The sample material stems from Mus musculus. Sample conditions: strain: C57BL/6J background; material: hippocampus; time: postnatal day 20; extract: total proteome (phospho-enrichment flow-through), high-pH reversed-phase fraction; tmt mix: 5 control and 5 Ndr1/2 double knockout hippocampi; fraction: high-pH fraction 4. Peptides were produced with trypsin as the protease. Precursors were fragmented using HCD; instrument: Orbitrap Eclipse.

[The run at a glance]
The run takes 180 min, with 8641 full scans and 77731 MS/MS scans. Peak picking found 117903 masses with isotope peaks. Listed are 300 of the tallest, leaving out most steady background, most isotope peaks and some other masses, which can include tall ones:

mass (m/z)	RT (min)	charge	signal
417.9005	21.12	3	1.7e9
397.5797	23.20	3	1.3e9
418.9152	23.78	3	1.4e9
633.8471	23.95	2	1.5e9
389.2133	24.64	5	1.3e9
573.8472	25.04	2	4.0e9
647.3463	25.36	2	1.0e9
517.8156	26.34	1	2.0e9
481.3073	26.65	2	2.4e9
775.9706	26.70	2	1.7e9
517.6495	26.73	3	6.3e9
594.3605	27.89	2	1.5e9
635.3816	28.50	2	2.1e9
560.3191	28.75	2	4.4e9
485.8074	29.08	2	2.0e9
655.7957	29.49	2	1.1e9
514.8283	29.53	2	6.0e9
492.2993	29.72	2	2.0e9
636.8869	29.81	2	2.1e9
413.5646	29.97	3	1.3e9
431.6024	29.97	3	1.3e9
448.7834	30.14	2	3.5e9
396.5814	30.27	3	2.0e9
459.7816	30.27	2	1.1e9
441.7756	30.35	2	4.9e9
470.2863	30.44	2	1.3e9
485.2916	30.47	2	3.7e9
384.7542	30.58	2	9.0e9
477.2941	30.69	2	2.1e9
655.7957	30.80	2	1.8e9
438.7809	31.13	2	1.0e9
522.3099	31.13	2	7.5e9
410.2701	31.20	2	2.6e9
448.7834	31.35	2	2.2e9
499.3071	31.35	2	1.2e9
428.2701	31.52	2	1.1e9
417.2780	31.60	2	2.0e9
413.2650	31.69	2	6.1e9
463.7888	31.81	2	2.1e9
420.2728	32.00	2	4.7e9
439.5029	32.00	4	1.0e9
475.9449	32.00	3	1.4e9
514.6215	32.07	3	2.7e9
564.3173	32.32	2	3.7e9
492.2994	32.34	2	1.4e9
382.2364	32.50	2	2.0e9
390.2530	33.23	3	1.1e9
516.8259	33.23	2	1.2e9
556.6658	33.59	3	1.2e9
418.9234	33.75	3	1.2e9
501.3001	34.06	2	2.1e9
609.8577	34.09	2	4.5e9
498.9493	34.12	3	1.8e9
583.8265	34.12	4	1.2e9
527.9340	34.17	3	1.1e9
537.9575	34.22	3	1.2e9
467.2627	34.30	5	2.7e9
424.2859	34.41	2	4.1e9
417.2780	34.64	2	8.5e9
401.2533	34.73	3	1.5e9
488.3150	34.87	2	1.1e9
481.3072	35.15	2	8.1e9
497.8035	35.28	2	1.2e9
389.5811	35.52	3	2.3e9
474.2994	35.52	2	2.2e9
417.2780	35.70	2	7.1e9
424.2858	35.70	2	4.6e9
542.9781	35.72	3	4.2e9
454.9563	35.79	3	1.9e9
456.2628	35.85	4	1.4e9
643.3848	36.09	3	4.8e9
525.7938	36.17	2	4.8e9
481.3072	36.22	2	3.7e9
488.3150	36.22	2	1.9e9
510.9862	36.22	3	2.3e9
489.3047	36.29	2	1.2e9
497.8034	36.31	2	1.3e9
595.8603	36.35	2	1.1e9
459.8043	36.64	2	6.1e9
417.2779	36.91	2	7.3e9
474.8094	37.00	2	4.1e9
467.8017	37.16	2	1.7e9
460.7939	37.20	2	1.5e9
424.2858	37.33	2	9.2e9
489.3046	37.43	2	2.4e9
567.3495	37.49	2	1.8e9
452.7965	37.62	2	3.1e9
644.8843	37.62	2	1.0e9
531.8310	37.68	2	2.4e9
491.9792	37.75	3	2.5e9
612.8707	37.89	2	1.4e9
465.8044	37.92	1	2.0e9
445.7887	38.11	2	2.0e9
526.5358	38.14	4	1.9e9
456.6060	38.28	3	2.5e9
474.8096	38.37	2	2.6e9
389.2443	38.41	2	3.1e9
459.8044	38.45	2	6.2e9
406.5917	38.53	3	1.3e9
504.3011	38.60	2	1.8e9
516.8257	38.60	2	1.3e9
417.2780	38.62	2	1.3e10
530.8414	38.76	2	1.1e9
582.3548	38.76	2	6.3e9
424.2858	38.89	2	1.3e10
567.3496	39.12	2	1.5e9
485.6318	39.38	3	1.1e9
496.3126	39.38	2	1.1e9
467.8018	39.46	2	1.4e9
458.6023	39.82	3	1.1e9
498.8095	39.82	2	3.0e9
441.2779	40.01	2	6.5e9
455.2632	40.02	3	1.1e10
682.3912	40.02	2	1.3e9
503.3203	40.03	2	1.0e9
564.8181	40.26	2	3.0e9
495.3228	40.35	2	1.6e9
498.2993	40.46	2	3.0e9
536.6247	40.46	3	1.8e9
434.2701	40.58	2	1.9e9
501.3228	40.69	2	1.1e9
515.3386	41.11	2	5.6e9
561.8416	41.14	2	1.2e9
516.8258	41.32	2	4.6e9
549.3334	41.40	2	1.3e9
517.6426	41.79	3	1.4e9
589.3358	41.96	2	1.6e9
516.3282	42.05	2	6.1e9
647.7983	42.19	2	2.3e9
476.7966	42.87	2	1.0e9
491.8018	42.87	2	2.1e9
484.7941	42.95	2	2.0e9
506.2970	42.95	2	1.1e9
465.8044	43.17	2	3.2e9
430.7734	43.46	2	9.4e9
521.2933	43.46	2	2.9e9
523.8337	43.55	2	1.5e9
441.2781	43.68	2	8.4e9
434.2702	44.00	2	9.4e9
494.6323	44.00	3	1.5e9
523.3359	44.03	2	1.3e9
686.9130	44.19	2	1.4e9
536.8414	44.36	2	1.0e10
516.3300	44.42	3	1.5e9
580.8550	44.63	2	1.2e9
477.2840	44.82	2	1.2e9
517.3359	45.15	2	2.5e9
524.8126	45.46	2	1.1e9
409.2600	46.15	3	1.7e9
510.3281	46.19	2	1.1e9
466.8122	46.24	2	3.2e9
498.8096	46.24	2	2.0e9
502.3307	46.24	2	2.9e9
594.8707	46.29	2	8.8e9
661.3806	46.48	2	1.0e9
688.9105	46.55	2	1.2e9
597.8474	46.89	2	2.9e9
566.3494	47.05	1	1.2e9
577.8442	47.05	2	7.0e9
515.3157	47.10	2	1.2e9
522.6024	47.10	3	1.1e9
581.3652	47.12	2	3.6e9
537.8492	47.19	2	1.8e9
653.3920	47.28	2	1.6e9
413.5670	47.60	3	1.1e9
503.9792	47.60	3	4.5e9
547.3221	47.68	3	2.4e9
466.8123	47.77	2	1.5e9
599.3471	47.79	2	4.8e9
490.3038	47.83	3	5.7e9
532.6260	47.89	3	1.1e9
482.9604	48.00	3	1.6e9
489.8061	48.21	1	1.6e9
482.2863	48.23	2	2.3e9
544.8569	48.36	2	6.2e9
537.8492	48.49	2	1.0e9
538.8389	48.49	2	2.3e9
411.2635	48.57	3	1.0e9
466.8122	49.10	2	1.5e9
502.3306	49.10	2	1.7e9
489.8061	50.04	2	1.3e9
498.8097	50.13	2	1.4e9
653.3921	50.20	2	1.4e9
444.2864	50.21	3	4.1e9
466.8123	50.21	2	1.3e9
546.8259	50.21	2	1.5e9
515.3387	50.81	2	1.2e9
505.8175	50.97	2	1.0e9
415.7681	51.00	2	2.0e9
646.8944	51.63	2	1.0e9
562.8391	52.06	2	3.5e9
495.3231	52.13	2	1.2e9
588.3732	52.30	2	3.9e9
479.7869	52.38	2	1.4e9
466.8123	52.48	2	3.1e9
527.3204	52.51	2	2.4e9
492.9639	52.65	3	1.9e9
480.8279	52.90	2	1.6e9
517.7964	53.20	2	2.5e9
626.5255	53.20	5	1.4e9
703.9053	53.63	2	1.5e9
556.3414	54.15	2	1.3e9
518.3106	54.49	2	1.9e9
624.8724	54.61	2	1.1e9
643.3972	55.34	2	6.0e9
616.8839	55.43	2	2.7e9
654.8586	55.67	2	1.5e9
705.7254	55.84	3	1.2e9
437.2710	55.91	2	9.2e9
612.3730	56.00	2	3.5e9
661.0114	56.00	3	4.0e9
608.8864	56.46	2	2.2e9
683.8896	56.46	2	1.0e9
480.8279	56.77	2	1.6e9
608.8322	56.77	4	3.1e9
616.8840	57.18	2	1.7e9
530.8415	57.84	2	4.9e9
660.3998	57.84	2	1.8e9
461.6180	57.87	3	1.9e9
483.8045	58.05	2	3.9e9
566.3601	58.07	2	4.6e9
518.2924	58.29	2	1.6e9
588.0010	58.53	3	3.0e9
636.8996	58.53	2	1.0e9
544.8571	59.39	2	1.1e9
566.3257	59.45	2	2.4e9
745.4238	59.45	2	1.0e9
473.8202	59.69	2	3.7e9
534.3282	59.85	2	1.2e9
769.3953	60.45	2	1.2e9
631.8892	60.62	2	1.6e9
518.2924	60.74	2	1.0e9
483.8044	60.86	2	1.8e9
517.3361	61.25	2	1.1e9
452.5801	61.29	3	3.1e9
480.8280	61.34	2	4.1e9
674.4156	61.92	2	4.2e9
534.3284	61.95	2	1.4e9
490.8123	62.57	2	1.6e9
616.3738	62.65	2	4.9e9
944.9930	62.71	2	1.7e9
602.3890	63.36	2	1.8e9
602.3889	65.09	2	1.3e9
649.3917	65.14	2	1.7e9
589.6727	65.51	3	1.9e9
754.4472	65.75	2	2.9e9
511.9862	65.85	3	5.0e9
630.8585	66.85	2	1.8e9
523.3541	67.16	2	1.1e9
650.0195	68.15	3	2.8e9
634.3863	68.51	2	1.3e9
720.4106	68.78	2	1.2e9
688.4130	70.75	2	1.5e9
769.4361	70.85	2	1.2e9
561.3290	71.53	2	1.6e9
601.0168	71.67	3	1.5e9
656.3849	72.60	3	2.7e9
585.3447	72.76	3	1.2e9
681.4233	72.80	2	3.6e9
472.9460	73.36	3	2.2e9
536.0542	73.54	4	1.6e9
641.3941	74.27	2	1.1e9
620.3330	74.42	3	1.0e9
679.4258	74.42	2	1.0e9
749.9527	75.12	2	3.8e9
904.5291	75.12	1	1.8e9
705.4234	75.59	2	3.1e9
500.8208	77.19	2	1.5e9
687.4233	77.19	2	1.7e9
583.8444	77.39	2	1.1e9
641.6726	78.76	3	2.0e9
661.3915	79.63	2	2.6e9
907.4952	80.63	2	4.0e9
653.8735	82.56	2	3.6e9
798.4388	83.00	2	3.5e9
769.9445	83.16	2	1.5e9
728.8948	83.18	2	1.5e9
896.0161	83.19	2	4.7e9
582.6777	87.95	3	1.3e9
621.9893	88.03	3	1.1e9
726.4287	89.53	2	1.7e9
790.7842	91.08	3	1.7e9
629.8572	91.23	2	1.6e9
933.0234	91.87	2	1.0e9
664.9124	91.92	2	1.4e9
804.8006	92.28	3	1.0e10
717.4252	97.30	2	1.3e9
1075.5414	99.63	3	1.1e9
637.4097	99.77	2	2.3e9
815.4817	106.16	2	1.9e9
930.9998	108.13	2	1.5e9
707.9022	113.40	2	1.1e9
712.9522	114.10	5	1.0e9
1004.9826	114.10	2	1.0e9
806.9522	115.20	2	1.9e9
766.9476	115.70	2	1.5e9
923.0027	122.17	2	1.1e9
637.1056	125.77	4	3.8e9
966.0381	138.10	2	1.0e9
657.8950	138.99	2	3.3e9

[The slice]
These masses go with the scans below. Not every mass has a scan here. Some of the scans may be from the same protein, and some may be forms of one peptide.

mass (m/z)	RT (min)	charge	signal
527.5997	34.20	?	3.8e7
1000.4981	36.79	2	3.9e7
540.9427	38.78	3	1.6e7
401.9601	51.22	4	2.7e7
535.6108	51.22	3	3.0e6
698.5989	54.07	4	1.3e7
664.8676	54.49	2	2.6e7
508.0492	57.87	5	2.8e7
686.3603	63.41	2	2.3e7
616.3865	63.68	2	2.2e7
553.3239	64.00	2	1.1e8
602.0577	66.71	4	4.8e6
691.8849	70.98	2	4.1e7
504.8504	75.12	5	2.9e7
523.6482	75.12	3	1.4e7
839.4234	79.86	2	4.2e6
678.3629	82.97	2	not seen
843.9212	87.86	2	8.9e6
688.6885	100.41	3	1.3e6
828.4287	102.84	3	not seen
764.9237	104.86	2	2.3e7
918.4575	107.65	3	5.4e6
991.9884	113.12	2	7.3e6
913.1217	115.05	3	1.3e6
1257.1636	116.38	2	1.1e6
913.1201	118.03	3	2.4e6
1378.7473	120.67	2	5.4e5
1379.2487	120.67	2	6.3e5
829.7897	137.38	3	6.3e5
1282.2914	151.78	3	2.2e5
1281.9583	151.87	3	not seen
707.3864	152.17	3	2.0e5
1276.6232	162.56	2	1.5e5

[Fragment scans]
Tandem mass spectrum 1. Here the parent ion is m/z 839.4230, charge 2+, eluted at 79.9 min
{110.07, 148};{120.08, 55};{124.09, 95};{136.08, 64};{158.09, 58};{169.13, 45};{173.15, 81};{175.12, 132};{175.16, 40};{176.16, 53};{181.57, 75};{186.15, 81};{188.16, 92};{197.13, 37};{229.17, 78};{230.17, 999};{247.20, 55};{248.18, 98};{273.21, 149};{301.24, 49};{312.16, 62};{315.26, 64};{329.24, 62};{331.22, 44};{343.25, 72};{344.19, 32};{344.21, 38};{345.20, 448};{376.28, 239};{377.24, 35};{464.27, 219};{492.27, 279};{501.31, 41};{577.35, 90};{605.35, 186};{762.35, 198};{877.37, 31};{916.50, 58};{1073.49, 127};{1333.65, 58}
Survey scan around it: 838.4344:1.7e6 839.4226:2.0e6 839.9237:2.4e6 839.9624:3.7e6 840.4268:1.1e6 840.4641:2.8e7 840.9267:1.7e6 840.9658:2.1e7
Rank 1: [TMT6plex]-DFLPVDTSNNNGR
Match probability: 0.99
Competing matches: n/a
Protein: Receptor-type tyrosine-protein phosphatase delta (Ptprd, Q64487)
Peaks accounted for:
cleaved tag 230.17
b1 345.20
b2 492.27
a2 464.27
y7 762.35
b3 605.35
y1 175.12
y10 1073.49
a3 577.35
internal PVD 312.16
b6 916.50
y12 1333.65
y1-17 158.09
immonium F 120.08
y8 877.37

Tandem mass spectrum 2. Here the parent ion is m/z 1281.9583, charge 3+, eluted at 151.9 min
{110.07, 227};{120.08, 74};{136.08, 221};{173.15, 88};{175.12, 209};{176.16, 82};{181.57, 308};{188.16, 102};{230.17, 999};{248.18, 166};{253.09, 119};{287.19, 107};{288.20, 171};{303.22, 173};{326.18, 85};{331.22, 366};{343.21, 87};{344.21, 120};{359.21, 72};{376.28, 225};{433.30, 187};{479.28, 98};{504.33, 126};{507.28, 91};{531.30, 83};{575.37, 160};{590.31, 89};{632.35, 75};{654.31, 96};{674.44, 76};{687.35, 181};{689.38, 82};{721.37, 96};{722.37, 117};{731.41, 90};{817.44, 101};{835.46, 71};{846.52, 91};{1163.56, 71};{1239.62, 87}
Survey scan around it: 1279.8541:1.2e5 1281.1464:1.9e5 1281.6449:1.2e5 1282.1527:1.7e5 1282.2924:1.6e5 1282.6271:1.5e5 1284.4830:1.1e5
Rank 1: [TMT6plex]-NYM[Oxidation]VQTEDQYIFIHDALLEAVTC[Carbamidomethyl]GNTEVPAR selected as M+1
Match probability: 0.60
Competing matches: another sequence or form (0.40)
Protein: Receptor-type tyrosine-protein phosphatase delta (Ptprd, Q64487), if the peptide is right
Peaks accounted for:
cleaved tag 230.17
immonium H 110.07
immonium Y 136.08
y1 175.12
b1 344.21
b5-64 817.44
a2 479.28
b3 654.31
b2 507.28
b3-64 590.31
y3 343.21
y3-17 326.18
b4-64 689.38
immonium F 120.08

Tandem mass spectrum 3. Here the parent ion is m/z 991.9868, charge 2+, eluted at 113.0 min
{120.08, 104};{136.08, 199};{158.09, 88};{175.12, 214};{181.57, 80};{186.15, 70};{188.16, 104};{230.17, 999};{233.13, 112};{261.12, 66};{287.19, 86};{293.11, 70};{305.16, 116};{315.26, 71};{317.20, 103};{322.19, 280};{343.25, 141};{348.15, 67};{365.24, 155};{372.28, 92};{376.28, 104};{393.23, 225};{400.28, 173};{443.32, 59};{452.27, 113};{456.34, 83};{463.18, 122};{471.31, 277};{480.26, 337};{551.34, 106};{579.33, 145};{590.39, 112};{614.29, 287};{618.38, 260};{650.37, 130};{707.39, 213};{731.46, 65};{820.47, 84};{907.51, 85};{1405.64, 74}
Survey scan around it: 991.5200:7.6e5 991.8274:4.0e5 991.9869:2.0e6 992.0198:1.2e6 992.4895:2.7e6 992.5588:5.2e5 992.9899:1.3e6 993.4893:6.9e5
Rank 1: [TMT6plex]-YSVAGLSPYSDYEFR
Match probability: 0.99
Competing matches: n/a
Protein: Receptor-type tyrosine-protein phosphatase delta (Ptprd, Q64487)
Peaks accounted for:
cleaved tag 230.17
b2 480.26
y4 614.29
y2 322.19
b1 393.23
y1 175.12
b5 707.39
immonium Y 136.08
a1 365.24
b3 579.33
b4 650.37
internal PYSD 463.18
y2-17 305.16
a2 452.27
internal PY-28 233.13
a3 551.34
immonium F 120.08
y1-17 158.09
b7 907.51
b6 820.47
internal YE 293.11
internal SPY 348.15
internal PY 261.12

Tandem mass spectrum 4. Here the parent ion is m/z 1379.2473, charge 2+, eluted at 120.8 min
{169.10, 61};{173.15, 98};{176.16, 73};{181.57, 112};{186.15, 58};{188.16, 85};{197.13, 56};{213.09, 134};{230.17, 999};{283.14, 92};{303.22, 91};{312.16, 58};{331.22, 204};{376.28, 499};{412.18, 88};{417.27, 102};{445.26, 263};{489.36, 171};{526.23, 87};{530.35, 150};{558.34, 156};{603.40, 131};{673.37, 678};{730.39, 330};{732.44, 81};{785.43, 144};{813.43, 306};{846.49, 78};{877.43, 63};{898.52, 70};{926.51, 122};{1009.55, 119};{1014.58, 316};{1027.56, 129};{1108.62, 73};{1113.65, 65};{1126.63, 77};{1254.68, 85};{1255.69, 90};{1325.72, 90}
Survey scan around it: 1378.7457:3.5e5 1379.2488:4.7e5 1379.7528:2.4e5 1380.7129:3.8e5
Rank 1: [TMT6plex]-TNLDGM[Oxidation]ITVQLPDVPANENIK[TMT6plex] selected as M+1
Match probability: 0.99
Competing matches: n/a
Protein: Receptor-type tyrosine-protein phosphatase delta (Ptprd, Q64487)
Peaks accounted for:
cleaved tag 230.17
b4 673.37
y1 376.28
b5 730.39
y7 1014.58
b6-64 813.43
b2 445.26
b1 331.22
y2 489.36
b3 558.34
a3 530.35
internal PD 213.09
y3 603.40
b8-64 1027.56
b7-64 926.51
a2 417.27
internal PAN 283.14
a1 303.22
y10 1325.72
b10-64 isotope 1255.69
internal PANE 412.18
internal PANEN 526.23
b10-64 1254.68
y4 732.44
y5 846.49
b9-64 1126.63
y8 1113.65
b6 877.43
internal PA 169.10
internal PDV 312.16
internal VP 197.13

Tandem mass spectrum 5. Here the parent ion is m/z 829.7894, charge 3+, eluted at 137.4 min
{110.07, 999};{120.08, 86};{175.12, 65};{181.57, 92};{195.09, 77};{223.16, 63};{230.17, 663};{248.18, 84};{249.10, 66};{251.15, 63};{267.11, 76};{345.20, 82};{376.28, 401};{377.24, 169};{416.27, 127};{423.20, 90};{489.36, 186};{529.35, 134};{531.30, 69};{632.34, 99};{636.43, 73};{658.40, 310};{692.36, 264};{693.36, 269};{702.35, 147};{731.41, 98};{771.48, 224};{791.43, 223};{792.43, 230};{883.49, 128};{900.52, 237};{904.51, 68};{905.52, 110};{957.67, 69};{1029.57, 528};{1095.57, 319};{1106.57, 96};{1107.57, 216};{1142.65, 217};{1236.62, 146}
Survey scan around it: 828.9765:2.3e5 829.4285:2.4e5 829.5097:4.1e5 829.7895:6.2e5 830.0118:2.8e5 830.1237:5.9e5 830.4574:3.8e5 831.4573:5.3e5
Rank 1: [TMT6plex]-SVIELEELHLPDSC[Carbamidomethyl]FLK[TMT6plex]
Match probability: 0.99
Competing matches: n/a
Protein: Protein CMSS1 (Cmss1, Q9CZT6)
Peaks accounted for:
immonium H 110.07
cleaved tag 230.17
b7 1029.57
y1 376.28
y7 1095.57
b4 658.40
b6 900.52
b5 771.48
b8 1142.65
y2 489.36
b3 529.35
y5 883.49
b2 416.27
immonium F 120.08
y3 636.43
internal LH 251.15
internal LH-28 223.16

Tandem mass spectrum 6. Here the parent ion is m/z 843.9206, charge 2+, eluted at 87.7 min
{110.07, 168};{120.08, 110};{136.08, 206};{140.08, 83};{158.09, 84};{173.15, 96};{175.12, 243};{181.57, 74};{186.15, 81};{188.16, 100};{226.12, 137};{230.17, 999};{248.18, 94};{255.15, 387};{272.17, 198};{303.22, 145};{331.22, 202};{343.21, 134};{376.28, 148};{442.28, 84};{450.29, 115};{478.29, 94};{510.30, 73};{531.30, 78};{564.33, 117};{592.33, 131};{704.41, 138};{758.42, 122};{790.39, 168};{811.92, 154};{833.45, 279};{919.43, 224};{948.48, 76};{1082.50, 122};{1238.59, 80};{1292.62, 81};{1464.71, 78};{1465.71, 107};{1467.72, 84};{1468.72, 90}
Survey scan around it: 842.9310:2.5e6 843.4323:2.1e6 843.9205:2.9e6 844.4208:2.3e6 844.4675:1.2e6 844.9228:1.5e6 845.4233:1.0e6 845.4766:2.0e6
Rank 1: [TMT6plex]-TFNM[Oxidation]DEYVGLPR
Match probability: 0.99
Competing matches: n/a
Protein: Glucosamine-6-phosphate deaminase 1 (Gnpda1, O88958) (or a close relative)
Peaks accounted for:
cleaved tag 230.17
y2-17 255.15
y7 833.45
y1 175.12
b6-64 919.43
immonium Y 136.08
b1 331.22
y2 272.17
b5-64 790.39
parent-64^2+ 811.92
a1 303.22
y6 704.41
b3 592.33
b7-64 1082.50
a3 564.33
a2 450.29
immonium F 120.08
b2 478.29
y1-17 158.09
y4 442.28
y11-64 1292.62
b9-64 1238.59
y8 948.48

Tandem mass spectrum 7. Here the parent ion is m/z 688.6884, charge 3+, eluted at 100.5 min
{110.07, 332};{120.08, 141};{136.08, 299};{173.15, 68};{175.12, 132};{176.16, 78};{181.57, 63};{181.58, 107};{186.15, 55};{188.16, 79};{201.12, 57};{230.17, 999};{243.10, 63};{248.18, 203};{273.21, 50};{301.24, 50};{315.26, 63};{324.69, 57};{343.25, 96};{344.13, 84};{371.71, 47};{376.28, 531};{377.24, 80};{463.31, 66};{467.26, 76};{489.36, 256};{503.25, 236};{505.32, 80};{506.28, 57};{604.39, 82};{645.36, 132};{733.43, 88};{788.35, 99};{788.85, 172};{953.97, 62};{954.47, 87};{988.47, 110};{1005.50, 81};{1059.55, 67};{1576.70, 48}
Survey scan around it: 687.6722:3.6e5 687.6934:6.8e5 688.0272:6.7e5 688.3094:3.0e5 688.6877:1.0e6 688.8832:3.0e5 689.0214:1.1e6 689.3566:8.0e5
Rank 1: [TMT6plex]-FERPMDYYEDLK[TMT6plex]
Match probability: 0.99
Competing matches: n/a
Protein: Nectin-3 (Nectin3, Q9JLB9)
Peaks accounted for:
cleaved tag 230.17
y1 376.28
immonium Y 136.08
y2 489.36
b6^2+ 503.25
b10^2+ isotope 788.85
immonium F 120.08
b3-17 645.36
b6-17 988.47
b10^2+ 788.35
y4 733.43
internal PMD 344.13
y3 604.39
b6 1005.50
b1 377.24
y6 1059.55
b2 506.28
b4-17^2+ 371.71

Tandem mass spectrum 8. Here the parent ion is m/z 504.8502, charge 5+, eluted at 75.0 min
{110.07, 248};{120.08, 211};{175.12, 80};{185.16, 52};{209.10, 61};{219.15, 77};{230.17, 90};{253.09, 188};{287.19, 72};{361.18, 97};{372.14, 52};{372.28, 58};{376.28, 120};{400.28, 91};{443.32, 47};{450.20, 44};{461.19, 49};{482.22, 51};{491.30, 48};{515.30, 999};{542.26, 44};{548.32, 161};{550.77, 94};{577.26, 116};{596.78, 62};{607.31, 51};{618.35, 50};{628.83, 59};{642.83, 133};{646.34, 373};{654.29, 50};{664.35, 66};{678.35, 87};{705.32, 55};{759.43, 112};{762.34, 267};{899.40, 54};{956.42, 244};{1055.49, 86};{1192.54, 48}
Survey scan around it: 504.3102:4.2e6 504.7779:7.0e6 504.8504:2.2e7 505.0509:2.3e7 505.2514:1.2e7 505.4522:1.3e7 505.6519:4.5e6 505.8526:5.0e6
Rank 1: [TMT6plex]-GLDMLVFAHDHVGHGQSEGER
Match probability: 0.99
Competing matches: n/a
Protein: Monoglyceride lipase (Mgll, O35678)
Peaks accounted for:
b3 515.30
b4 646.34
y7 762.34
immonium H 110.07
y9 956.42
immonium F 120.08
internal HD 253.09
y5 577.26
b5 759.43
y3 361.18
b2 400.28
cleaved tag 230.17
y10 1055.49
y1 175.12
b1 287.19
y11^2+ 596.78
internal AH 209.10
a2 372.28
y6 705.32
y8 899.40
y13^3+ 482.22
a4 618.35
y12^2+ 654.29
internal AHDH 461.19
y11 1192.54
y8^2+ 450.20

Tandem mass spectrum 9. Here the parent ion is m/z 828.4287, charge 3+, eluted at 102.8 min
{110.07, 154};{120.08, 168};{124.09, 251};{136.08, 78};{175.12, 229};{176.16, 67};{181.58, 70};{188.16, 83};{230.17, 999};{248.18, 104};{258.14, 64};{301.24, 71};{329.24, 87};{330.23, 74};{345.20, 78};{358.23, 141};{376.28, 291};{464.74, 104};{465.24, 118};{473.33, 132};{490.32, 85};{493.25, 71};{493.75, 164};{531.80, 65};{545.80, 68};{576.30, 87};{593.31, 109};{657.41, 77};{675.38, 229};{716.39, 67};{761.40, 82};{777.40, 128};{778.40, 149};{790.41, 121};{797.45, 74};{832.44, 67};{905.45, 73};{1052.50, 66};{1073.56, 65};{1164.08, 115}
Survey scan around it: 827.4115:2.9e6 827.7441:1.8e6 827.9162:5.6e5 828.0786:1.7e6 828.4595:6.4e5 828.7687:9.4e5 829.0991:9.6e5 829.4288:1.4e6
Rank 1: [TMT6plex]-VSNQRFEVIEFDDGSGSVLR
Match probability: 0.90
Competing matches: n/a
Protein: Receptor-type tyrosine-protein phosphatase delta (Ptprd, Q64487)
Peaks accounted for:
cleaved tag 230.17
y7 675.38
y1 175.12
immonium F 120.08
y8 790.41
b1 329.24
b5-17 797.45
a1 301.24
b7^2+ 545.80
b10^2+ 716.39
y10 1052.50
b7-17 1073.56

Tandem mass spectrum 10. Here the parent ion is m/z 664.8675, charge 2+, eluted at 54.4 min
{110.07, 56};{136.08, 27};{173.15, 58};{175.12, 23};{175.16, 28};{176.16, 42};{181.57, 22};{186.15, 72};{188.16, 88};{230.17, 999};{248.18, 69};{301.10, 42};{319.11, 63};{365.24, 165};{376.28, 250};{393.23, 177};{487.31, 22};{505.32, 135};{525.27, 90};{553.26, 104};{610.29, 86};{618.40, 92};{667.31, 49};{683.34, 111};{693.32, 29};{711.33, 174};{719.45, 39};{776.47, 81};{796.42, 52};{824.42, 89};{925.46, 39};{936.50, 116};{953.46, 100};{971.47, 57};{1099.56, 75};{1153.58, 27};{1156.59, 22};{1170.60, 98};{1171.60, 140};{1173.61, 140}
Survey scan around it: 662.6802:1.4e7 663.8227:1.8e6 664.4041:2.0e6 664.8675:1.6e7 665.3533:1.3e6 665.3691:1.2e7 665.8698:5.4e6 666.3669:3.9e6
Rank 1: [TMT6plex]-YC[Carbamidomethyl]GTLEK[TMT6plex]
Match probability: 0.99
Competing matches: n/a
Protein: Rho GTPase-activating protein 26 (Arhgap26, Q6ZQ82)
Peaks accounted for:
cleaved tag 230.17
y1 376.28
b1 393.23
b4 711.33
a1 365.24
y2 505.32
y6 936.50
a4 683.34
b2 553.26
b6 953.46
y3 618.40
a2 525.27
b5 824.42
b3 610.29
y5 776.47
internal C[Carbamidomethyl]GT 319.11
a5 796.42
internal C[Carbamidomethyl]GT-18 301.10
a6 925.46
y4 719.45
b4-18 693.32
immonium Y 136.08
y2-18 487.31

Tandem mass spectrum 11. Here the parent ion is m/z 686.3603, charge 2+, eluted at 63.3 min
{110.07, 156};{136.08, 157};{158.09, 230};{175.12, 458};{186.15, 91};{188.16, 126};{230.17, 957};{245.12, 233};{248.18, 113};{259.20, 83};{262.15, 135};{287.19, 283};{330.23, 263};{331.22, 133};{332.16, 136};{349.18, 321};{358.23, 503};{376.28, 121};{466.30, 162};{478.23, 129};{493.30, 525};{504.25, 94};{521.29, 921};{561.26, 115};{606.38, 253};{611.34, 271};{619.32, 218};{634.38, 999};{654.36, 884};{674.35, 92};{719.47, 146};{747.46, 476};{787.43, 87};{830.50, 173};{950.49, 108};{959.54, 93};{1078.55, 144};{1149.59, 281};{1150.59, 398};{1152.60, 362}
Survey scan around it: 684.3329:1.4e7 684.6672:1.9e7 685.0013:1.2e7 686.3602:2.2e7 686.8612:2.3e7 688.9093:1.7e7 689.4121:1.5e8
Rank 1: [TMT6plex]-GAYLLM[Oxidation]ESSR
Match probability: 0.99
Competing matches: n/a
Protein: Monoglyceride lipase (Mgll, O35678)
Peaks accounted for:
b4 634.38
cleaved tag 230.17
b3 521.29
parent-64^2+ 654.36
a3 493.30
b2 358.23
b5 747.46
y1 175.12
y3 349.18
b1 287.19
a2 330.23
a4 606.38
y2-17 245.12
y1-17 158.09
b6-64 830.50
immonium Y 136.08
a5 719.47
y3-17 332.16
y2 262.15
y4 478.23
y5-64 561.26
y8-64 950.49
b7-64 959.54
y6-64 674.35
y7-64 787.43
a1 259.20

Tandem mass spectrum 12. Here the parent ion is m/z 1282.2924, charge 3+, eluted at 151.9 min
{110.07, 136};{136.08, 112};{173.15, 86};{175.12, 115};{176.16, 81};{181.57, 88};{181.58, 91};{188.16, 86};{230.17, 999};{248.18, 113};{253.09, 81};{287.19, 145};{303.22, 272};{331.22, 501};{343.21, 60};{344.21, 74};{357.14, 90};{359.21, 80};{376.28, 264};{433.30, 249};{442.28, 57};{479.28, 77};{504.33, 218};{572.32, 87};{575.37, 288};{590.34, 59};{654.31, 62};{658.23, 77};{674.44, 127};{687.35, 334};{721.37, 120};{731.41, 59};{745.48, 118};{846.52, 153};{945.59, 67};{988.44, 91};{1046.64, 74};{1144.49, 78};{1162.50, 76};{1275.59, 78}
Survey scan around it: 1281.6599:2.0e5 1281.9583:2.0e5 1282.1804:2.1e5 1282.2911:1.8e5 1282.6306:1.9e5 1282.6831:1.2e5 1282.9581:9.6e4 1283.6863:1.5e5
Rank 1: [TMT6plex]-NYM[Oxidation]VQTEDQYIFIHDALLEAVTC[Carbamidomethyl]GNTEVPAR selected as M+2
Match probability: 0.55
Competing matches: another sequence or form (0.45)
Protein: Receptor-type tyrosine-protein phosphatase delta (Ptprd, Q64487), if the peptide is right
Peaks accounted for:
cleaved tag 230.17
immonium H 110.07
y1 175.12
immonium Y 136.08
a2 479.28
b1 344.21
b3 654.31
y3 343.21
y4 442.28

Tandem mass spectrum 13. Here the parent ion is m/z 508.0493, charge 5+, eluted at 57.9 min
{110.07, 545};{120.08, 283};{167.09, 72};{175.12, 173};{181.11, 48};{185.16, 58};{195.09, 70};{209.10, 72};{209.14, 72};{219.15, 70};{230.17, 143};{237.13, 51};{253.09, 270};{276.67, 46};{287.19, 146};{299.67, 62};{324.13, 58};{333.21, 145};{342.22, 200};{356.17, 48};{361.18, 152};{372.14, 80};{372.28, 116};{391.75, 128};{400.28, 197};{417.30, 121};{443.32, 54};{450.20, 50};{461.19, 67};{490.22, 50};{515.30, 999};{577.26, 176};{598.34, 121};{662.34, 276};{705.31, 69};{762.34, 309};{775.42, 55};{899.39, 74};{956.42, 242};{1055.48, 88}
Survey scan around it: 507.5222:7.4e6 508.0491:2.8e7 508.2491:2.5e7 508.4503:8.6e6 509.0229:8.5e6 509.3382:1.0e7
Relative to scan 8, the neutral mass is about 16.00 Da heavier. Shared peaks include that scan's y3, y5, y6, y7, y8, y8^2+, y9 and y10. Moved by the same mass: that scan's b4 to 662.34, b5 to 775.42.
Rank 1: [TMT6plex]-GLDM[Oxidation]LVFAHDHVGHGQSEGER
Match probability: 0.99
Competing matches: n/a
Protein: Monoglyceride lipase (Mgll, O35678)
Peaks accounted for:
b3 515.30
immonium H 110.07
y7 762.34
immonium F 120.08
b4 662.34
internal HD 253.09
y9 956.42
b2 400.28
y5 577.26
y1 175.12
y3 361.18
b1 287.19
cleaved tag 230.17
b4-64 598.34
a2 372.28
y10 1055.48
y8 899.39
internal AH 209.10
internal GH-28 167.09
internal HV-28 209.14
internal GH 195.09
y6 705.31
internal AHDH 461.19
internal AHD 324.13
b5 775.42
internal HV 237.13
y8^2+ 450.20
y4 490.22
internal FAH 356.17
internal AH-28 181.11

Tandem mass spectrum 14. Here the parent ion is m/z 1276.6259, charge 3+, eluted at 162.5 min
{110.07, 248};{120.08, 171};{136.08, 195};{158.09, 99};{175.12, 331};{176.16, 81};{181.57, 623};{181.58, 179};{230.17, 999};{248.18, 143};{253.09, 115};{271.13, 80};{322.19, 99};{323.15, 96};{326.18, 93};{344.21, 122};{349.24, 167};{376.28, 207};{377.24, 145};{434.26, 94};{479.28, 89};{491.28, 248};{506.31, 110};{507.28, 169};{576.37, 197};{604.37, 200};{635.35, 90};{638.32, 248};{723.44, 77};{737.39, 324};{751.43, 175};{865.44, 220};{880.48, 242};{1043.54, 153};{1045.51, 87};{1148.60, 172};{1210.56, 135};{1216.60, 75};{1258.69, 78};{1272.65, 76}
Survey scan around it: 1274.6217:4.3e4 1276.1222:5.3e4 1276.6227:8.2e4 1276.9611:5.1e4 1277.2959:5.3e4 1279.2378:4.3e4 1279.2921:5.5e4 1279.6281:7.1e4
Rank 1: [TMT6plex]-NYMVQTEDQYIFIHDALLEAVTC[Carbamidomethyl]GNTEVPAR selected as M+1
Match probability: 0.60
Competing matches: another sequence or form (0.40)
Protein: Receptor-type tyrosine-protein phosphatase delta (Ptprd, Q64487), if the peptide is right
Peaks accounted for:
cleaved tag 230.17
y1 175.12
b4 737.39
immonium H 110.07
b3 638.32
b5 865.44
immonium Y 136.08
immonium F 120.08
b2 507.28
b8 1210.56
b1 344.21
y1-17 158.09
y3-17 326.18
a2 479.28

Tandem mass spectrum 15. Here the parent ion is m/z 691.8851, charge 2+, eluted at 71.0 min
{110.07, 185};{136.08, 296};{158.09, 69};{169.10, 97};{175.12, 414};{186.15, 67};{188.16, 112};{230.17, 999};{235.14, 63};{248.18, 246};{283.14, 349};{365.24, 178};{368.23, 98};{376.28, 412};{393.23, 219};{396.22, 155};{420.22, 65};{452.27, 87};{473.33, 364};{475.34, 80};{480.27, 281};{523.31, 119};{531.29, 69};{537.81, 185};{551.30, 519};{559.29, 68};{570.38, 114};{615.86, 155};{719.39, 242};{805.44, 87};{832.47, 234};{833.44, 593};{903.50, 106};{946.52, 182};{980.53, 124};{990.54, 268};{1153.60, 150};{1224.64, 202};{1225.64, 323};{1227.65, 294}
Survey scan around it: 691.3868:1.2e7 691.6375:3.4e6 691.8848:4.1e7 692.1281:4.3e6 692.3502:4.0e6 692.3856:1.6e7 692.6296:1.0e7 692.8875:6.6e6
Rank 1: [TMT6plex]-YSAPANLYVR
Match probability: 0.99
Competing matches: n/a
Protein: Receptor-type tyrosine-protein phosphatase delta (Ptprd, Q64487) (or a close relative)
Peaks accounted for:
cleaved tag 230.17
b6 833.44
b3 551.30
y1 175.12
internal PAN 283.14
immonium Y 136.08
b2 480.27
y9 990.54
b5 719.39
y7 832.47
b1 393.23
b7 946.52
a1 365.24
internal PANL 396.22
a3 523.31
y8 903.50
internal AP 169.10
a2 452.27
a6 805.44
y1-17 158.09
internal PANLY 559.29
y3-17 420.22

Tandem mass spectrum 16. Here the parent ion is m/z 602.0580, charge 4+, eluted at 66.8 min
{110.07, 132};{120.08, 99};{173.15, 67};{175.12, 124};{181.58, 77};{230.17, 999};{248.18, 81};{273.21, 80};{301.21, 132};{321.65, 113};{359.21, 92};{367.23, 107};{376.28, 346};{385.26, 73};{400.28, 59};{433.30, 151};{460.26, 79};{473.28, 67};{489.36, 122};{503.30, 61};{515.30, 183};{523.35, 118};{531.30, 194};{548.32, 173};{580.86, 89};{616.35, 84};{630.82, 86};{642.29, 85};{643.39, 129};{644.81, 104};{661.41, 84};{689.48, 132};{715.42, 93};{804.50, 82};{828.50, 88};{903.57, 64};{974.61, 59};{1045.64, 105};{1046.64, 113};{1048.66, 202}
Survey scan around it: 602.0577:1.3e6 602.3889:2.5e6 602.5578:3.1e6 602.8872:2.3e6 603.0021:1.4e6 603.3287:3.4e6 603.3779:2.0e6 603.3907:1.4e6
Rank 1: [TMT6plex]-HC[Carbamidomethyl]DEC[Carbamidomethyl]K[TMT6plex]PETFGLQLGR
Match probability: 0.90
Competing matches: n/a
Protein: Laminin subunit alpha-2 (Lama2, Q60675)
Peaks accounted for:
cleaved tag 230.17
immonium H 110.07
y6 643.39
y1 175.12
b3^2+ 321.65
b1 367.23
b6^2+ 644.81
immonium F 120.08
b3 642.29
y4 473.28
Probable second peptide in the scan: [TMT6plex]-AVDTVLK[TMT6plex] (2+, m/z 602.39): y1 376.28, b2 400.28, y2 489.36, b3 515.30, b4 616.35, y4 689.48, b5 715.42, y5 804.50, b6 828.50, y6 903.57

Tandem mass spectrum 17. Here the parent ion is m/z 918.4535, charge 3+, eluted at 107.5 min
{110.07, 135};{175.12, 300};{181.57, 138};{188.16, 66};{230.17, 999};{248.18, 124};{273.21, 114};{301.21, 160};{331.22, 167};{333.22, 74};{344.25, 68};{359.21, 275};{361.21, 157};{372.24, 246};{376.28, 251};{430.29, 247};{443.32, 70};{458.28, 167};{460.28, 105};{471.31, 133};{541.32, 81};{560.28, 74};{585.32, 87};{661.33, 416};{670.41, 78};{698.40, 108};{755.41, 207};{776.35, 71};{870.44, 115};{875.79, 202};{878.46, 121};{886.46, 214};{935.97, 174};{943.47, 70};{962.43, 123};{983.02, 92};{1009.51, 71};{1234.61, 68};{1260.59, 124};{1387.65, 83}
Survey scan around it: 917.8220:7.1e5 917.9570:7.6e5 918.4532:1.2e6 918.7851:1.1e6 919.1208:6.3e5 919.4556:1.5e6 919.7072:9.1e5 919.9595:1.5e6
Rank 1: [TMT6plex]-EVM[Oxidation]VDDRLVTM[Oxidation]QIWDTAGQER
Match probability: 0.90
Competing matches: n/a
Protein: Ras-related protein Rab-7a (Rab7a, P51150)
Peaks accounted for:
cleaved tag 230.17
y6 661.33
y1 175.12
b1 359.21
a2 430.29
b5-64 755.41
b2 458.28
a1 331.22
y8 962.43
b6-64 870.44
y12-64 1387.65
b3-64 541.32
y5 560.28
y7 776.35

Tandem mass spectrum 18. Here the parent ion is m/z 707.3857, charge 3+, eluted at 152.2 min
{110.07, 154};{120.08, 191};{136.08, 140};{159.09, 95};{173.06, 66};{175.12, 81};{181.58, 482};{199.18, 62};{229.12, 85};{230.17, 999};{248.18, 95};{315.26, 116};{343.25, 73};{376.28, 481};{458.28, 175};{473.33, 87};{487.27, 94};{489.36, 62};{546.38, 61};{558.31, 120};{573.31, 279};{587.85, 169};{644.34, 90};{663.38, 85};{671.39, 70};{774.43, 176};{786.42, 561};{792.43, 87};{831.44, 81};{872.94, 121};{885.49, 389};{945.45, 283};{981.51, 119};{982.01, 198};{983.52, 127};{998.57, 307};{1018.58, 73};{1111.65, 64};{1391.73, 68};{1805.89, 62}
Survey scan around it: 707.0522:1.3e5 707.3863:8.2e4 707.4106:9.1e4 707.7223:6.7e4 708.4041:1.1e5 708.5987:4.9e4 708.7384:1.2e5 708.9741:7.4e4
Rank 1: [TMT6plex]-LDDAWDLLREATDK[TMT6plex] selected as M+1
Match probability: 0.99
Competing matches: n/a
Protein: Laminin subunit alpha-2 (Lama2, Q60675)
Peaks accounted for:
cleaved tag 230.17
y1 376.28
b6 945.45
b3 573.31
y5-18 774.43
b2 458.28
y8^2+ 587.85
a1 315.26
immonium W 159.09
b4 644.34
y5 792.43
y4 663.38
y12^2+ 831.44
b1 343.25

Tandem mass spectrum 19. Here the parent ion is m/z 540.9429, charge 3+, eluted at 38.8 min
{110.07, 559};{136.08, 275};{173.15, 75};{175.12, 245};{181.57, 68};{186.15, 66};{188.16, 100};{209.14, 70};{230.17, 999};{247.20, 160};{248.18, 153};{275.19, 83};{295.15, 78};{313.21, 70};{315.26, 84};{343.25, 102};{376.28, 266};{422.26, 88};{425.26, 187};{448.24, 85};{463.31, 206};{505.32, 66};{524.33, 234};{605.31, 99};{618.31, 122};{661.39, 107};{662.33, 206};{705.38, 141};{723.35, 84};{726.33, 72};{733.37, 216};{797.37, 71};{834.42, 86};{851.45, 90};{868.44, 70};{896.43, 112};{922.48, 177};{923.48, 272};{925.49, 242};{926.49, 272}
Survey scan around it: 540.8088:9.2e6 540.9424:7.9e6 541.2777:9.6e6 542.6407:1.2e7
Rank 1: [TMT6plex]-M[Oxidation]YEGAYHVLHR
Match probability: 0.99
Competing matches: n/a
Protein: Monoglyceride lipase (Mgll, O35678)
Peaks accounted for:
cleaved tag 230.17
immonium H 110.07
immonium Y 136.08
y1 175.12
y4 524.33
b5-64 733.37
b4-64 662.33
y3 425.26
b6-64 896.43
y5 661.39
b3-64 605.31
y2-17 295.15
b4 726.33
b5 797.37

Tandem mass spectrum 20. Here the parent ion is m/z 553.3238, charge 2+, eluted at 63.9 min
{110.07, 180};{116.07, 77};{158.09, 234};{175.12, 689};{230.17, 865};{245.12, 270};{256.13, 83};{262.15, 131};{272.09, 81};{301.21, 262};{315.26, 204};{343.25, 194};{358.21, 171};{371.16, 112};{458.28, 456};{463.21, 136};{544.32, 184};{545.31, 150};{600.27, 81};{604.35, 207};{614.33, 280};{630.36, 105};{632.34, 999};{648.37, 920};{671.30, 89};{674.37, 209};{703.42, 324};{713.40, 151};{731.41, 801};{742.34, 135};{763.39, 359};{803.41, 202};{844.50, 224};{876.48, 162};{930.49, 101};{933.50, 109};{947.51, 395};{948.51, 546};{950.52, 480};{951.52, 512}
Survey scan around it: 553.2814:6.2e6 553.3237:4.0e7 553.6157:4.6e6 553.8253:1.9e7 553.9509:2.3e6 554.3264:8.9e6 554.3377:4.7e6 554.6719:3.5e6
Rank 1: [TMT6plex]-IDSSVLSR
Match probability: 0.99
Competing matches: n/a
Protein: Monoglyceride lipase (Mgll, O35678)
Peaks accounted for:
b4 632.34
y6 648.37
cleaved tag 230.17
b5 731.41
y1 175.12
b2 458.28
y7 763.39
a5 703.42
b4-18 614.33
y2-17 245.12
y1-17 158.09
b6 844.50
a4 604.35
a1 315.26
b1 343.25
parent-18^2+ 544.32
y3-17 358.21
b5-18 713.40
b3 545.31
y2 262.15
y6-18 630.36
Probable second peptide in the scan: [TMT6plex]-APFEEIAAHC[Carbamidomethyl]GAR (3+, m/z 553.28): y4 463.21, y5 600.27, y6 671.30, b4 674.37, y7 742.34, b5 803.41

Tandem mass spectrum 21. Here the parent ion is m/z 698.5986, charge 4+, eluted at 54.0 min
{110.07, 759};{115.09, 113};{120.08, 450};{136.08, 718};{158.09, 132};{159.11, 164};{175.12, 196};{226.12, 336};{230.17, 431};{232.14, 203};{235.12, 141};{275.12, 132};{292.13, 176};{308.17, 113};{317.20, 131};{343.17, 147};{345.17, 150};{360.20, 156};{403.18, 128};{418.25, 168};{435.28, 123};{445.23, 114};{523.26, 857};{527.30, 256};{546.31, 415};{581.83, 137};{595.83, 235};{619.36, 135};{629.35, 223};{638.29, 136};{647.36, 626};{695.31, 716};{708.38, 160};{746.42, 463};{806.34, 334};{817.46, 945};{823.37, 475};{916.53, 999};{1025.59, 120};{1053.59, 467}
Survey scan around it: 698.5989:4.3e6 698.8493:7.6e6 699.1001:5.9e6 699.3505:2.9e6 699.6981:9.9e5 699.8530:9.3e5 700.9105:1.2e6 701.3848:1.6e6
Rank 1: [TMT6plex]-STQTVAVHHPQYGFSVQGDYQGR
Match probability: 0.99
Competing matches: n/a
Protein: Nectin-3 (Nectin3, Q9JLB9)
Peaks accounted for:
b7 916.53
b6 817.46
y4 523.26
immonium H 110.07
immonium Y 136.08
y6 695.31
b4 647.36
y7 823.37
b8 1053.59
b5 746.42
immonium F 120.08
cleaved tag 230.17
b3 546.31
internal PQ 226.12
y7-17 806.34
b8^2+ 527.30
b9^2+ 595.83
b4-18 629.35
y2 232.14
y1 175.12
internal QY 292.13
b2 418.25
b11^2+ 708.38
y3 360.20
y3-17 343.17
internal HP 235.12
y5 638.29
a4 619.36
y1-17 158.09
internal HH 275.12
b1 317.20
y7-18^2+ 403.18
a8 1025.59
internal AVHH 445.23
internal AVH 308.17

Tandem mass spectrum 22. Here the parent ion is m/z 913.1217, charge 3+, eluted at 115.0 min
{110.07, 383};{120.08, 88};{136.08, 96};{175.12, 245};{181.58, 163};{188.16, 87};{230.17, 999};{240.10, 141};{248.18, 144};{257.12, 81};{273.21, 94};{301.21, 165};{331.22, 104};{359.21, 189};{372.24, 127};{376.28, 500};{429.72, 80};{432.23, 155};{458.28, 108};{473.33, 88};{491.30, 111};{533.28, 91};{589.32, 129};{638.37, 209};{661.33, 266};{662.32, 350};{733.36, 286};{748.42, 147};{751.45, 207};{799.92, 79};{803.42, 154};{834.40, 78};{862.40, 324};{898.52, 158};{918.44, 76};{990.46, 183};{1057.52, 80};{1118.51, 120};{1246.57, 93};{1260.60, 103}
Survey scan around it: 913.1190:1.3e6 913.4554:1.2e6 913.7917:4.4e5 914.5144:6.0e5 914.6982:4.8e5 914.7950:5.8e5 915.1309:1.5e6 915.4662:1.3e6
Compared with scan 17, this peptide measures about 16.00 Da lighter. Shared peaks include that scan's b1, b2, y1 and y6.
Rank 1: [TMT6plex]-EVMVDDRLVTM[Oxidation]QIWDTAGQER
Match probability: 0.90
Competing matches: n/a
Protein: Ras-related protein Rab-7a (Rab7a, P51150)
Peaks accounted for:
cleaved tag 230.17
y6 661.33
y1 175.12
b1 359.21
b5 803.42
b3 589.32
b2 458.28
a1 331.22
b7-17 1057.52
b6 918.44

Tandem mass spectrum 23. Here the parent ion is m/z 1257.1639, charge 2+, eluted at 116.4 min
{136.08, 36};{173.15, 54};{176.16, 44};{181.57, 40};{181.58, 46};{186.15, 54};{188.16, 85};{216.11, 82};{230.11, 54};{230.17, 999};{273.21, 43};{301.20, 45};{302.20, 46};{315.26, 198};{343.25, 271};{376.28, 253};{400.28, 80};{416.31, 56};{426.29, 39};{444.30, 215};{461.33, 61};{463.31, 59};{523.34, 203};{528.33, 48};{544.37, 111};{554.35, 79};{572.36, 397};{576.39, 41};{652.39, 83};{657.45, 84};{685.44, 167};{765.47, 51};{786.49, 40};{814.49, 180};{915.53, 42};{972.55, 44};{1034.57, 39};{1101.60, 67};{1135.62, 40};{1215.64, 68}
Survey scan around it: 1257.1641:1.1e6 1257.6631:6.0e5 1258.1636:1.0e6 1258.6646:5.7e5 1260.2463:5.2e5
Rank 1: [TMT6plex]-LTQIETGENVTGM[Oxidation]ELEFK[TMT6plex]
Match probability: 0.99
Competing matches: n/a
Protein: Receptor-type tyrosine-protein phosphatase delta (Ptprd, Q64487)
Peaks accounted for:
cleaved tag 230.17
b3 572.36
b1 343.25
y1 376.28
b2 444.30
y2 523.34
a1 315.26
b5 814.49
b4 685.44
a3 544.37
a4 657.45
y3 652.39
b3-18 554.35
b9 1215.64
b8 1101.60
a2 416.31
internal TQ 230.11
y4 765.47
b7 972.55
b6 915.53
y8-64 1135.62
a5 786.49
b2-18 426.29
y7-64 1034.57

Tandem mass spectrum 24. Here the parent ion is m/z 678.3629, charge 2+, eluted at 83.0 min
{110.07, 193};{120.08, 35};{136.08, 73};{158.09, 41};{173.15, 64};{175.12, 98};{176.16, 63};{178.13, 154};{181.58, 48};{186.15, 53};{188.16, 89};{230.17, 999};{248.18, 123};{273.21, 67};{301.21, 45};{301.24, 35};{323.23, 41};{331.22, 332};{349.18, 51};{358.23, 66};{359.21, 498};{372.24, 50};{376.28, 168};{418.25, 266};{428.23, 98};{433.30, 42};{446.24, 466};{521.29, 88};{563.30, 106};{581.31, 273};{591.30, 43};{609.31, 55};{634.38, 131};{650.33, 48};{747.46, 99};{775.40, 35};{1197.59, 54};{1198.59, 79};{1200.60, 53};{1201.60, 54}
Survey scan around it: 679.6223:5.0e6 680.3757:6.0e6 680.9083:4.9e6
Compared with scan 11, the neutral mass is about 15.99 Da lighter. Recurring here: that scan's b2, b3, b4, b5, y1 and y3.
Rank 1: [TMT6plex]-GAYLLMESSR
Match probability: 0.90
Competing matches: n/a
Protein: Monoglyceride lipase (Mgll, O35678)
Peaks accounted for:
cleaved tag 230.17
b4 634.38
b5 747.46
y1 175.12
b3 521.29
immonium Y 136.08
b2 358.23
y3 349.18
y1-17 158.09

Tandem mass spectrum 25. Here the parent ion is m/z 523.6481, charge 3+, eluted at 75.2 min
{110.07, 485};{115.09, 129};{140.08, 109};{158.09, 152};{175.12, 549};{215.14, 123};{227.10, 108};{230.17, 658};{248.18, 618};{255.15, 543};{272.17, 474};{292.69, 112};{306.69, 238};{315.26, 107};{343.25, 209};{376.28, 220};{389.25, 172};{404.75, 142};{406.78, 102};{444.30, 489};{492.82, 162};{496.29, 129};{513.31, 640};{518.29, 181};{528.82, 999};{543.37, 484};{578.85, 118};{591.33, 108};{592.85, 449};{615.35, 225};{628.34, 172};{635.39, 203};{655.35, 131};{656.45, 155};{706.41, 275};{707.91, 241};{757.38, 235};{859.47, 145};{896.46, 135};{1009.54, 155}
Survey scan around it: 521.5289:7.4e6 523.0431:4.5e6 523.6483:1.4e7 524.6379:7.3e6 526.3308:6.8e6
Rank 1: [TMT6plex]-LTVLREDQIPR
Match probability: 0.99
Competing matches: n/a
Protein: Receptor-type tyrosine-protein phosphatase delta (Ptprd, Q64487)
Peaks accounted for:
b7^2+ 528.82
cleaved tag 230.17
y4 513.31
y1 175.12
y2-17 255.15
b2 444.30
b3 543.37
y2 272.17
b8^2+ 592.85
y6 757.38
b1 343.25
y5 628.34
b4 656.45
y8-17 1009.54
y1-17 158.09
y7-17 896.46
y4-17 496.29
a1 315.26
b5^2+ 406.78

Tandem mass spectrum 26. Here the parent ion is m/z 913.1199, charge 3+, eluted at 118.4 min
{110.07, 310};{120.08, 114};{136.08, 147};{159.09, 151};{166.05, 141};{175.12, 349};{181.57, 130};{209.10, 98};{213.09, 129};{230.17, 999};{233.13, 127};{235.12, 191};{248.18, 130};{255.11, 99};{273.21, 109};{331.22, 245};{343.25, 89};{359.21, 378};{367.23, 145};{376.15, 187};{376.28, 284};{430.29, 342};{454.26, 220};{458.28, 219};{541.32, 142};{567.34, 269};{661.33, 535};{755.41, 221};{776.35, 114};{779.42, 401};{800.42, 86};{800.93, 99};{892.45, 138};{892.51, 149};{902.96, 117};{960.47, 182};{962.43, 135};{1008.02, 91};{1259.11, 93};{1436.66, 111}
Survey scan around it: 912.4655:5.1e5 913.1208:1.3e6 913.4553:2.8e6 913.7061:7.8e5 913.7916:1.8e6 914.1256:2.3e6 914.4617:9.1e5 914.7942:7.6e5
The same precursor as scan 22, but 3 min later. Shared peaks include that scan's b1, b2, y1 and y6.
Rank 1: [TMT6plex]-EVMVDDRLVTM[Oxidation]QIWDTAGQER
Match probability: 0.75
Competing matches: [TMT6plex]-EVM[Oxidation]VDDRLVTMQIWDTAGQER (0.15)
Protein: Ras-related protein Rab-7a (Rab7a, P51150)
Fragments explained for the first candidate:
cleaved tag 230.17
y6 661.33
b1 359.21
y1 175.12
a2 430.29
a1 331.22
b2 458.28
immonium W 159.09
y8 962.43
y7 776.35

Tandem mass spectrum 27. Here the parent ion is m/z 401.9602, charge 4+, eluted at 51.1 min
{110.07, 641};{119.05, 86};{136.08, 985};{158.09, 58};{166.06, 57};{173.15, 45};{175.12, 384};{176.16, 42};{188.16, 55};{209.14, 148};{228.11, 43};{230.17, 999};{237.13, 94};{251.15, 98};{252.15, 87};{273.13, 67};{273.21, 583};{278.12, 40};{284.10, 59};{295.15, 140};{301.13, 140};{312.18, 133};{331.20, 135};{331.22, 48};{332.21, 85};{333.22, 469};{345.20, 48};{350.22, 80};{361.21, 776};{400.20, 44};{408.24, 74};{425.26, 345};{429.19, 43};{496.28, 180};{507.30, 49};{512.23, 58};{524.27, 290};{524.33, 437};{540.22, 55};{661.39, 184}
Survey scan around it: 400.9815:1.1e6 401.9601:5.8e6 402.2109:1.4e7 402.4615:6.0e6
Compared with scan 19, the neutral mass is about 16.00 Da lighter. The peaks in common include that scan's y1, y3, y4 and y5.
Rank 1: [TMT6plex]-MYEGAYHVLHR
Match probability: 0.99
Competing matches: n/a
Protein: Monoglyceride lipase (Mgll, O35678)
Peaks accounted for:
cleaved tag 230.17
immonium Y 136.08
b1 361.21
immonium H 110.07
a1 333.22
y4 524.33
y1 175.12
y3 425.26
b2 524.27
y5 661.39
a2 496.28
internal HV-28 209.14
y2-17 295.15
internal YH 301.13
y5^2+ 331.20
y2 312.18
internal LH 251.15
internal HV 237.13
internal HVL 350.22
y3-17 408.24
internal YH-28 273.13
y1-17 158.09
y4-17 507.30
internal YHV 400.20
internal GAYH 429.19

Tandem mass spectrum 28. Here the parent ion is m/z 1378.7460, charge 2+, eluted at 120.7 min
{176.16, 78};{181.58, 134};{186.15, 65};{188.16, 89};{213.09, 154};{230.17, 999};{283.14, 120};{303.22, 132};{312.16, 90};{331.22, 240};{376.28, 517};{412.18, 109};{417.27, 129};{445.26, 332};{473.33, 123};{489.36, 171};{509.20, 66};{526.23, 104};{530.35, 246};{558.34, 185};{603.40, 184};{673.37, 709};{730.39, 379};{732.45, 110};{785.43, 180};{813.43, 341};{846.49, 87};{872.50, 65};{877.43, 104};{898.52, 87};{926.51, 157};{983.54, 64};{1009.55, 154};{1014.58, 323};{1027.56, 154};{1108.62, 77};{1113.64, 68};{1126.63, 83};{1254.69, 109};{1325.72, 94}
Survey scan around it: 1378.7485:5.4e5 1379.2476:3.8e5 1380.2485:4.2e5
Rank 1: [TMT6plex]-TNLDGM[Oxidation]ITVQLPDVPANENIK[TMT6plex]
Match probability: 0.99
Competing matches: n/a
Protein: Receptor-type tyrosine-protein phosphatase delta (Ptprd, Q64487)
Peaks accounted for:
cleaved tag 230.17
b4 673.37
y1 376.28
b5 730.39
b6-64 813.43
b2 445.26
y7 1014.58
a3 530.35
b1 331.22
b3 558.34
y3 603.40
y2 489.36
b7-64 926.51
b8-64 1027.56
internal PD 213.09
a1 303.22
a2 417.27
internal PAN 283.14
y4 732.45
internal PANE 412.18
b10-64 1254.69
internal PANEN 526.23
b6 877.43
y10 1325.72
internal PDV 312.16
y5 846.49
b9-64 1126.63
y8 1113.64

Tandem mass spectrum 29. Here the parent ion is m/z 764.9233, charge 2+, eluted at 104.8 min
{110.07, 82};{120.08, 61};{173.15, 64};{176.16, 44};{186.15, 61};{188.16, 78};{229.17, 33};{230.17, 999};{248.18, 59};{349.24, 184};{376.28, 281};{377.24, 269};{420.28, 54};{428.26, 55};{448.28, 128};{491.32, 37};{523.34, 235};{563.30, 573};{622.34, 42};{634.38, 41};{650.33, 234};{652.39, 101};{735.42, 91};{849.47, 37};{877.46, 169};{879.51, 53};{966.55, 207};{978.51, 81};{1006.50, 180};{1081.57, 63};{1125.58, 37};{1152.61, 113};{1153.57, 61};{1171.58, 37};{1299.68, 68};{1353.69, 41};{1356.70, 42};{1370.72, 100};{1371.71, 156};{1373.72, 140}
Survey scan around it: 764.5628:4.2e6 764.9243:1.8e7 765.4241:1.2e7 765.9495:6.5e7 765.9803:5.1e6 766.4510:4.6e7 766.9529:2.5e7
Rank 1: [TMT6plex]-FADSLNEFK[TMT6plex]
Match probability: 0.99
Competing matches: n/a
Protein: Rho GTPase-activating protein 26 (Arhgap26, Q6ZQ82)
Peaks accounted for:
cleaved tag 230.17
b3 563.30
y1 376.28
b1 377.24
y2 523.34
b4 650.33
y6 966.55
a1 349.24
b7 1006.50
b6 877.46
b2 448.28
y8 1152.61
y3 652.39
a7 978.51
y7 1081.57
immonium F 120.08
b8 1153.57
a2 420.28
y5 879.51
a4 622.34
y3-18 634.38
a8 1125.58
a6 849.47

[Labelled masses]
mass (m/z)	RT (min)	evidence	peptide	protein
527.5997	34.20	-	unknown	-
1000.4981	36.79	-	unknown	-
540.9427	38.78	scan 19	[TMT6plex]-M[Oxidation]YEGAYHVLHR	Mgll
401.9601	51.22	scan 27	[TMT6plex]-MYEGAYHVLHR	Mgll
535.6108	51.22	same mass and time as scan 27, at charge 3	[TMT6plex]-MYEGAYHVLHR	Mgll
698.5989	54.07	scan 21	[TMT6plex]-STQTVAVHHPQYGFSVQGDYQGR	Nectin3
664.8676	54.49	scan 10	[TMT6plex]-YC[Carbamidomethyl]GTLEK[TMT6plex]	Arhgap26
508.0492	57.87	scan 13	[TMT6plex]-GLDM[Oxidation]LVFAHDHVGHGQSEGER	Mgll
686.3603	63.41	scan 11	[TMT6plex]-GAYLLM[Oxidation]ESSR	Mgll
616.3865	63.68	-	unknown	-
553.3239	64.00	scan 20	[TMT6plex]-IDSSVLSR	Mgll
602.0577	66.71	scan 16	[TMT6plex]-HC[Carbamidomethyl]DEC[Carbamidomethyl]K[TMT6plex]PETFGLQLGR	Lama2
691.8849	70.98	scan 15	[TMT6plex]-YSAPANLYVR	Ptprd (or a close relative)
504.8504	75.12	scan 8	[TMT6plex]-GLDMLVFAHDHVGHGQSEGER	Mgll
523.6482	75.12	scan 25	[TMT6plex]-LTVLREDQIPR	Ptprd
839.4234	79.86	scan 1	[TMT6plex]-DFLPVDTSNNNGR	Ptprd
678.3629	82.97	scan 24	[TMT6plex]-GAYLLMESSR	Mgll
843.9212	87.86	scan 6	[TMT6plex]-TFNM[Oxidation]DEYVGLPR	Gnpda1 (or a close relative)
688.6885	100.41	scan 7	[TMT6plex]-FERPMDYYEDLK[TMT6plex]	Nectin3
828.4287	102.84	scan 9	[TMT6plex]-VSNQRFEVIEFDDGSGSVLR	Ptprd
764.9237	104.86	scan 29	[TMT6plex]-FADSLNEFK[TMT6plex]	Arhgap26
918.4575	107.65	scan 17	[TMT6plex]-EVM[Oxidation]VDDRLVTM[Oxidation]QIWDTAGQER	Rab7a
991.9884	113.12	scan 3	[TMT6plex]-YSVAGLSPYSDYEFR	Ptprd
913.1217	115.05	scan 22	[TMT6plex]-EVMVDDRLVTM[Oxidation]QIWDTAGQER	Rab7a
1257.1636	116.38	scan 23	[TMT6plex]-LTQIETGENVTGM[Oxidation]ELEFK[TMT6plex]	Ptprd
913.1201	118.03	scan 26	[TMT6plex]-EVMVDDRLVTM[Oxidation]QIWDTAGQER (site uncertain)	Rab7a
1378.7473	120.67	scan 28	[TMT6plex]-TNLDGM[Oxidation]ITVQLPDVPANENIK[TMT6plex]	Ptprd
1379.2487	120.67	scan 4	[TMT6plex]-TNLDGM[Oxidation]ITVQLPDVPANENIK[TMT6plex] selected as M+1	Ptprd
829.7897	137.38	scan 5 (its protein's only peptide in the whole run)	[TMT6plex]-SVIELEELHLPDSC[Carbamidomethyl]FLK[TMT6plex]	Cmss1 (rests on one peptide)
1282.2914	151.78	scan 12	[TMT6plex]-NYM[Oxidation]VQTEDQYIFIHDALLEAVTC[Carbamidomethyl]GNTEVPAR selected as M+2 (uncertain)	Ptprd, if the peptide is right
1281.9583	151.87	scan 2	[TMT6plex]-NYM[Oxidation]VQTEDQYIFIHDALLEAVTC[Carbamidomethyl]GNTEVPAR selected as M+1 (uncertain)	Ptprd, if the peptide is right
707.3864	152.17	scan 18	[TMT6plex]-LDDAWDLLREATDK[TMT6plex] selected as M+1	Lama2
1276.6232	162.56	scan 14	[TMT6plex]-NYMVQTEDQYIFIHDALLEAVTC[Carbamidomethyl]GNTEVPAR selected as M+1 (uncertain)	Ptprd, if the peptide is right

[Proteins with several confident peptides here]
- Scans 1, 3, 4, 9, 15, 23, 25 and 28: 7 peptides of Receptor-type tyrosine-protein phosphatase delta (Ptprd, Q64487). These scans cover residues 64-83, 113-123, 162-174, 217-226, 378-392, 1118-1138 and 1632-1649 of its 1912 residues. 1 of the peptides could also come from a close relative. Scans 2, 12 and 14 may belong here too.
- Scans 7 and 21: 2 peptides of Nectin-3 (Nectin3, Q9JLB9). These scans cover residues 98-120 and 504-515 of its 549 residues.
- Scans 8, 11, 13, 19, 20, 24 and 27: 4 peptides of Monoglyceride lipase (Mgll, O35678). These scans cover residues 67-87, 179-186, 246-255 and 263-273 of its 303 residues.
- Scans 10 and 29: 2 peptides of Rho GTPase-activating protein 26 (Arhgap26, Q6ZQ82). These scans cover residues 60-68 and 141-147 of its 814 residues.
- Scans 16 and 18: 2 peptides of Laminin subunit alpha-2 (Lama2, Q60675). These scans cover residues 943-958 and 1779-1792 of its 3118 residues.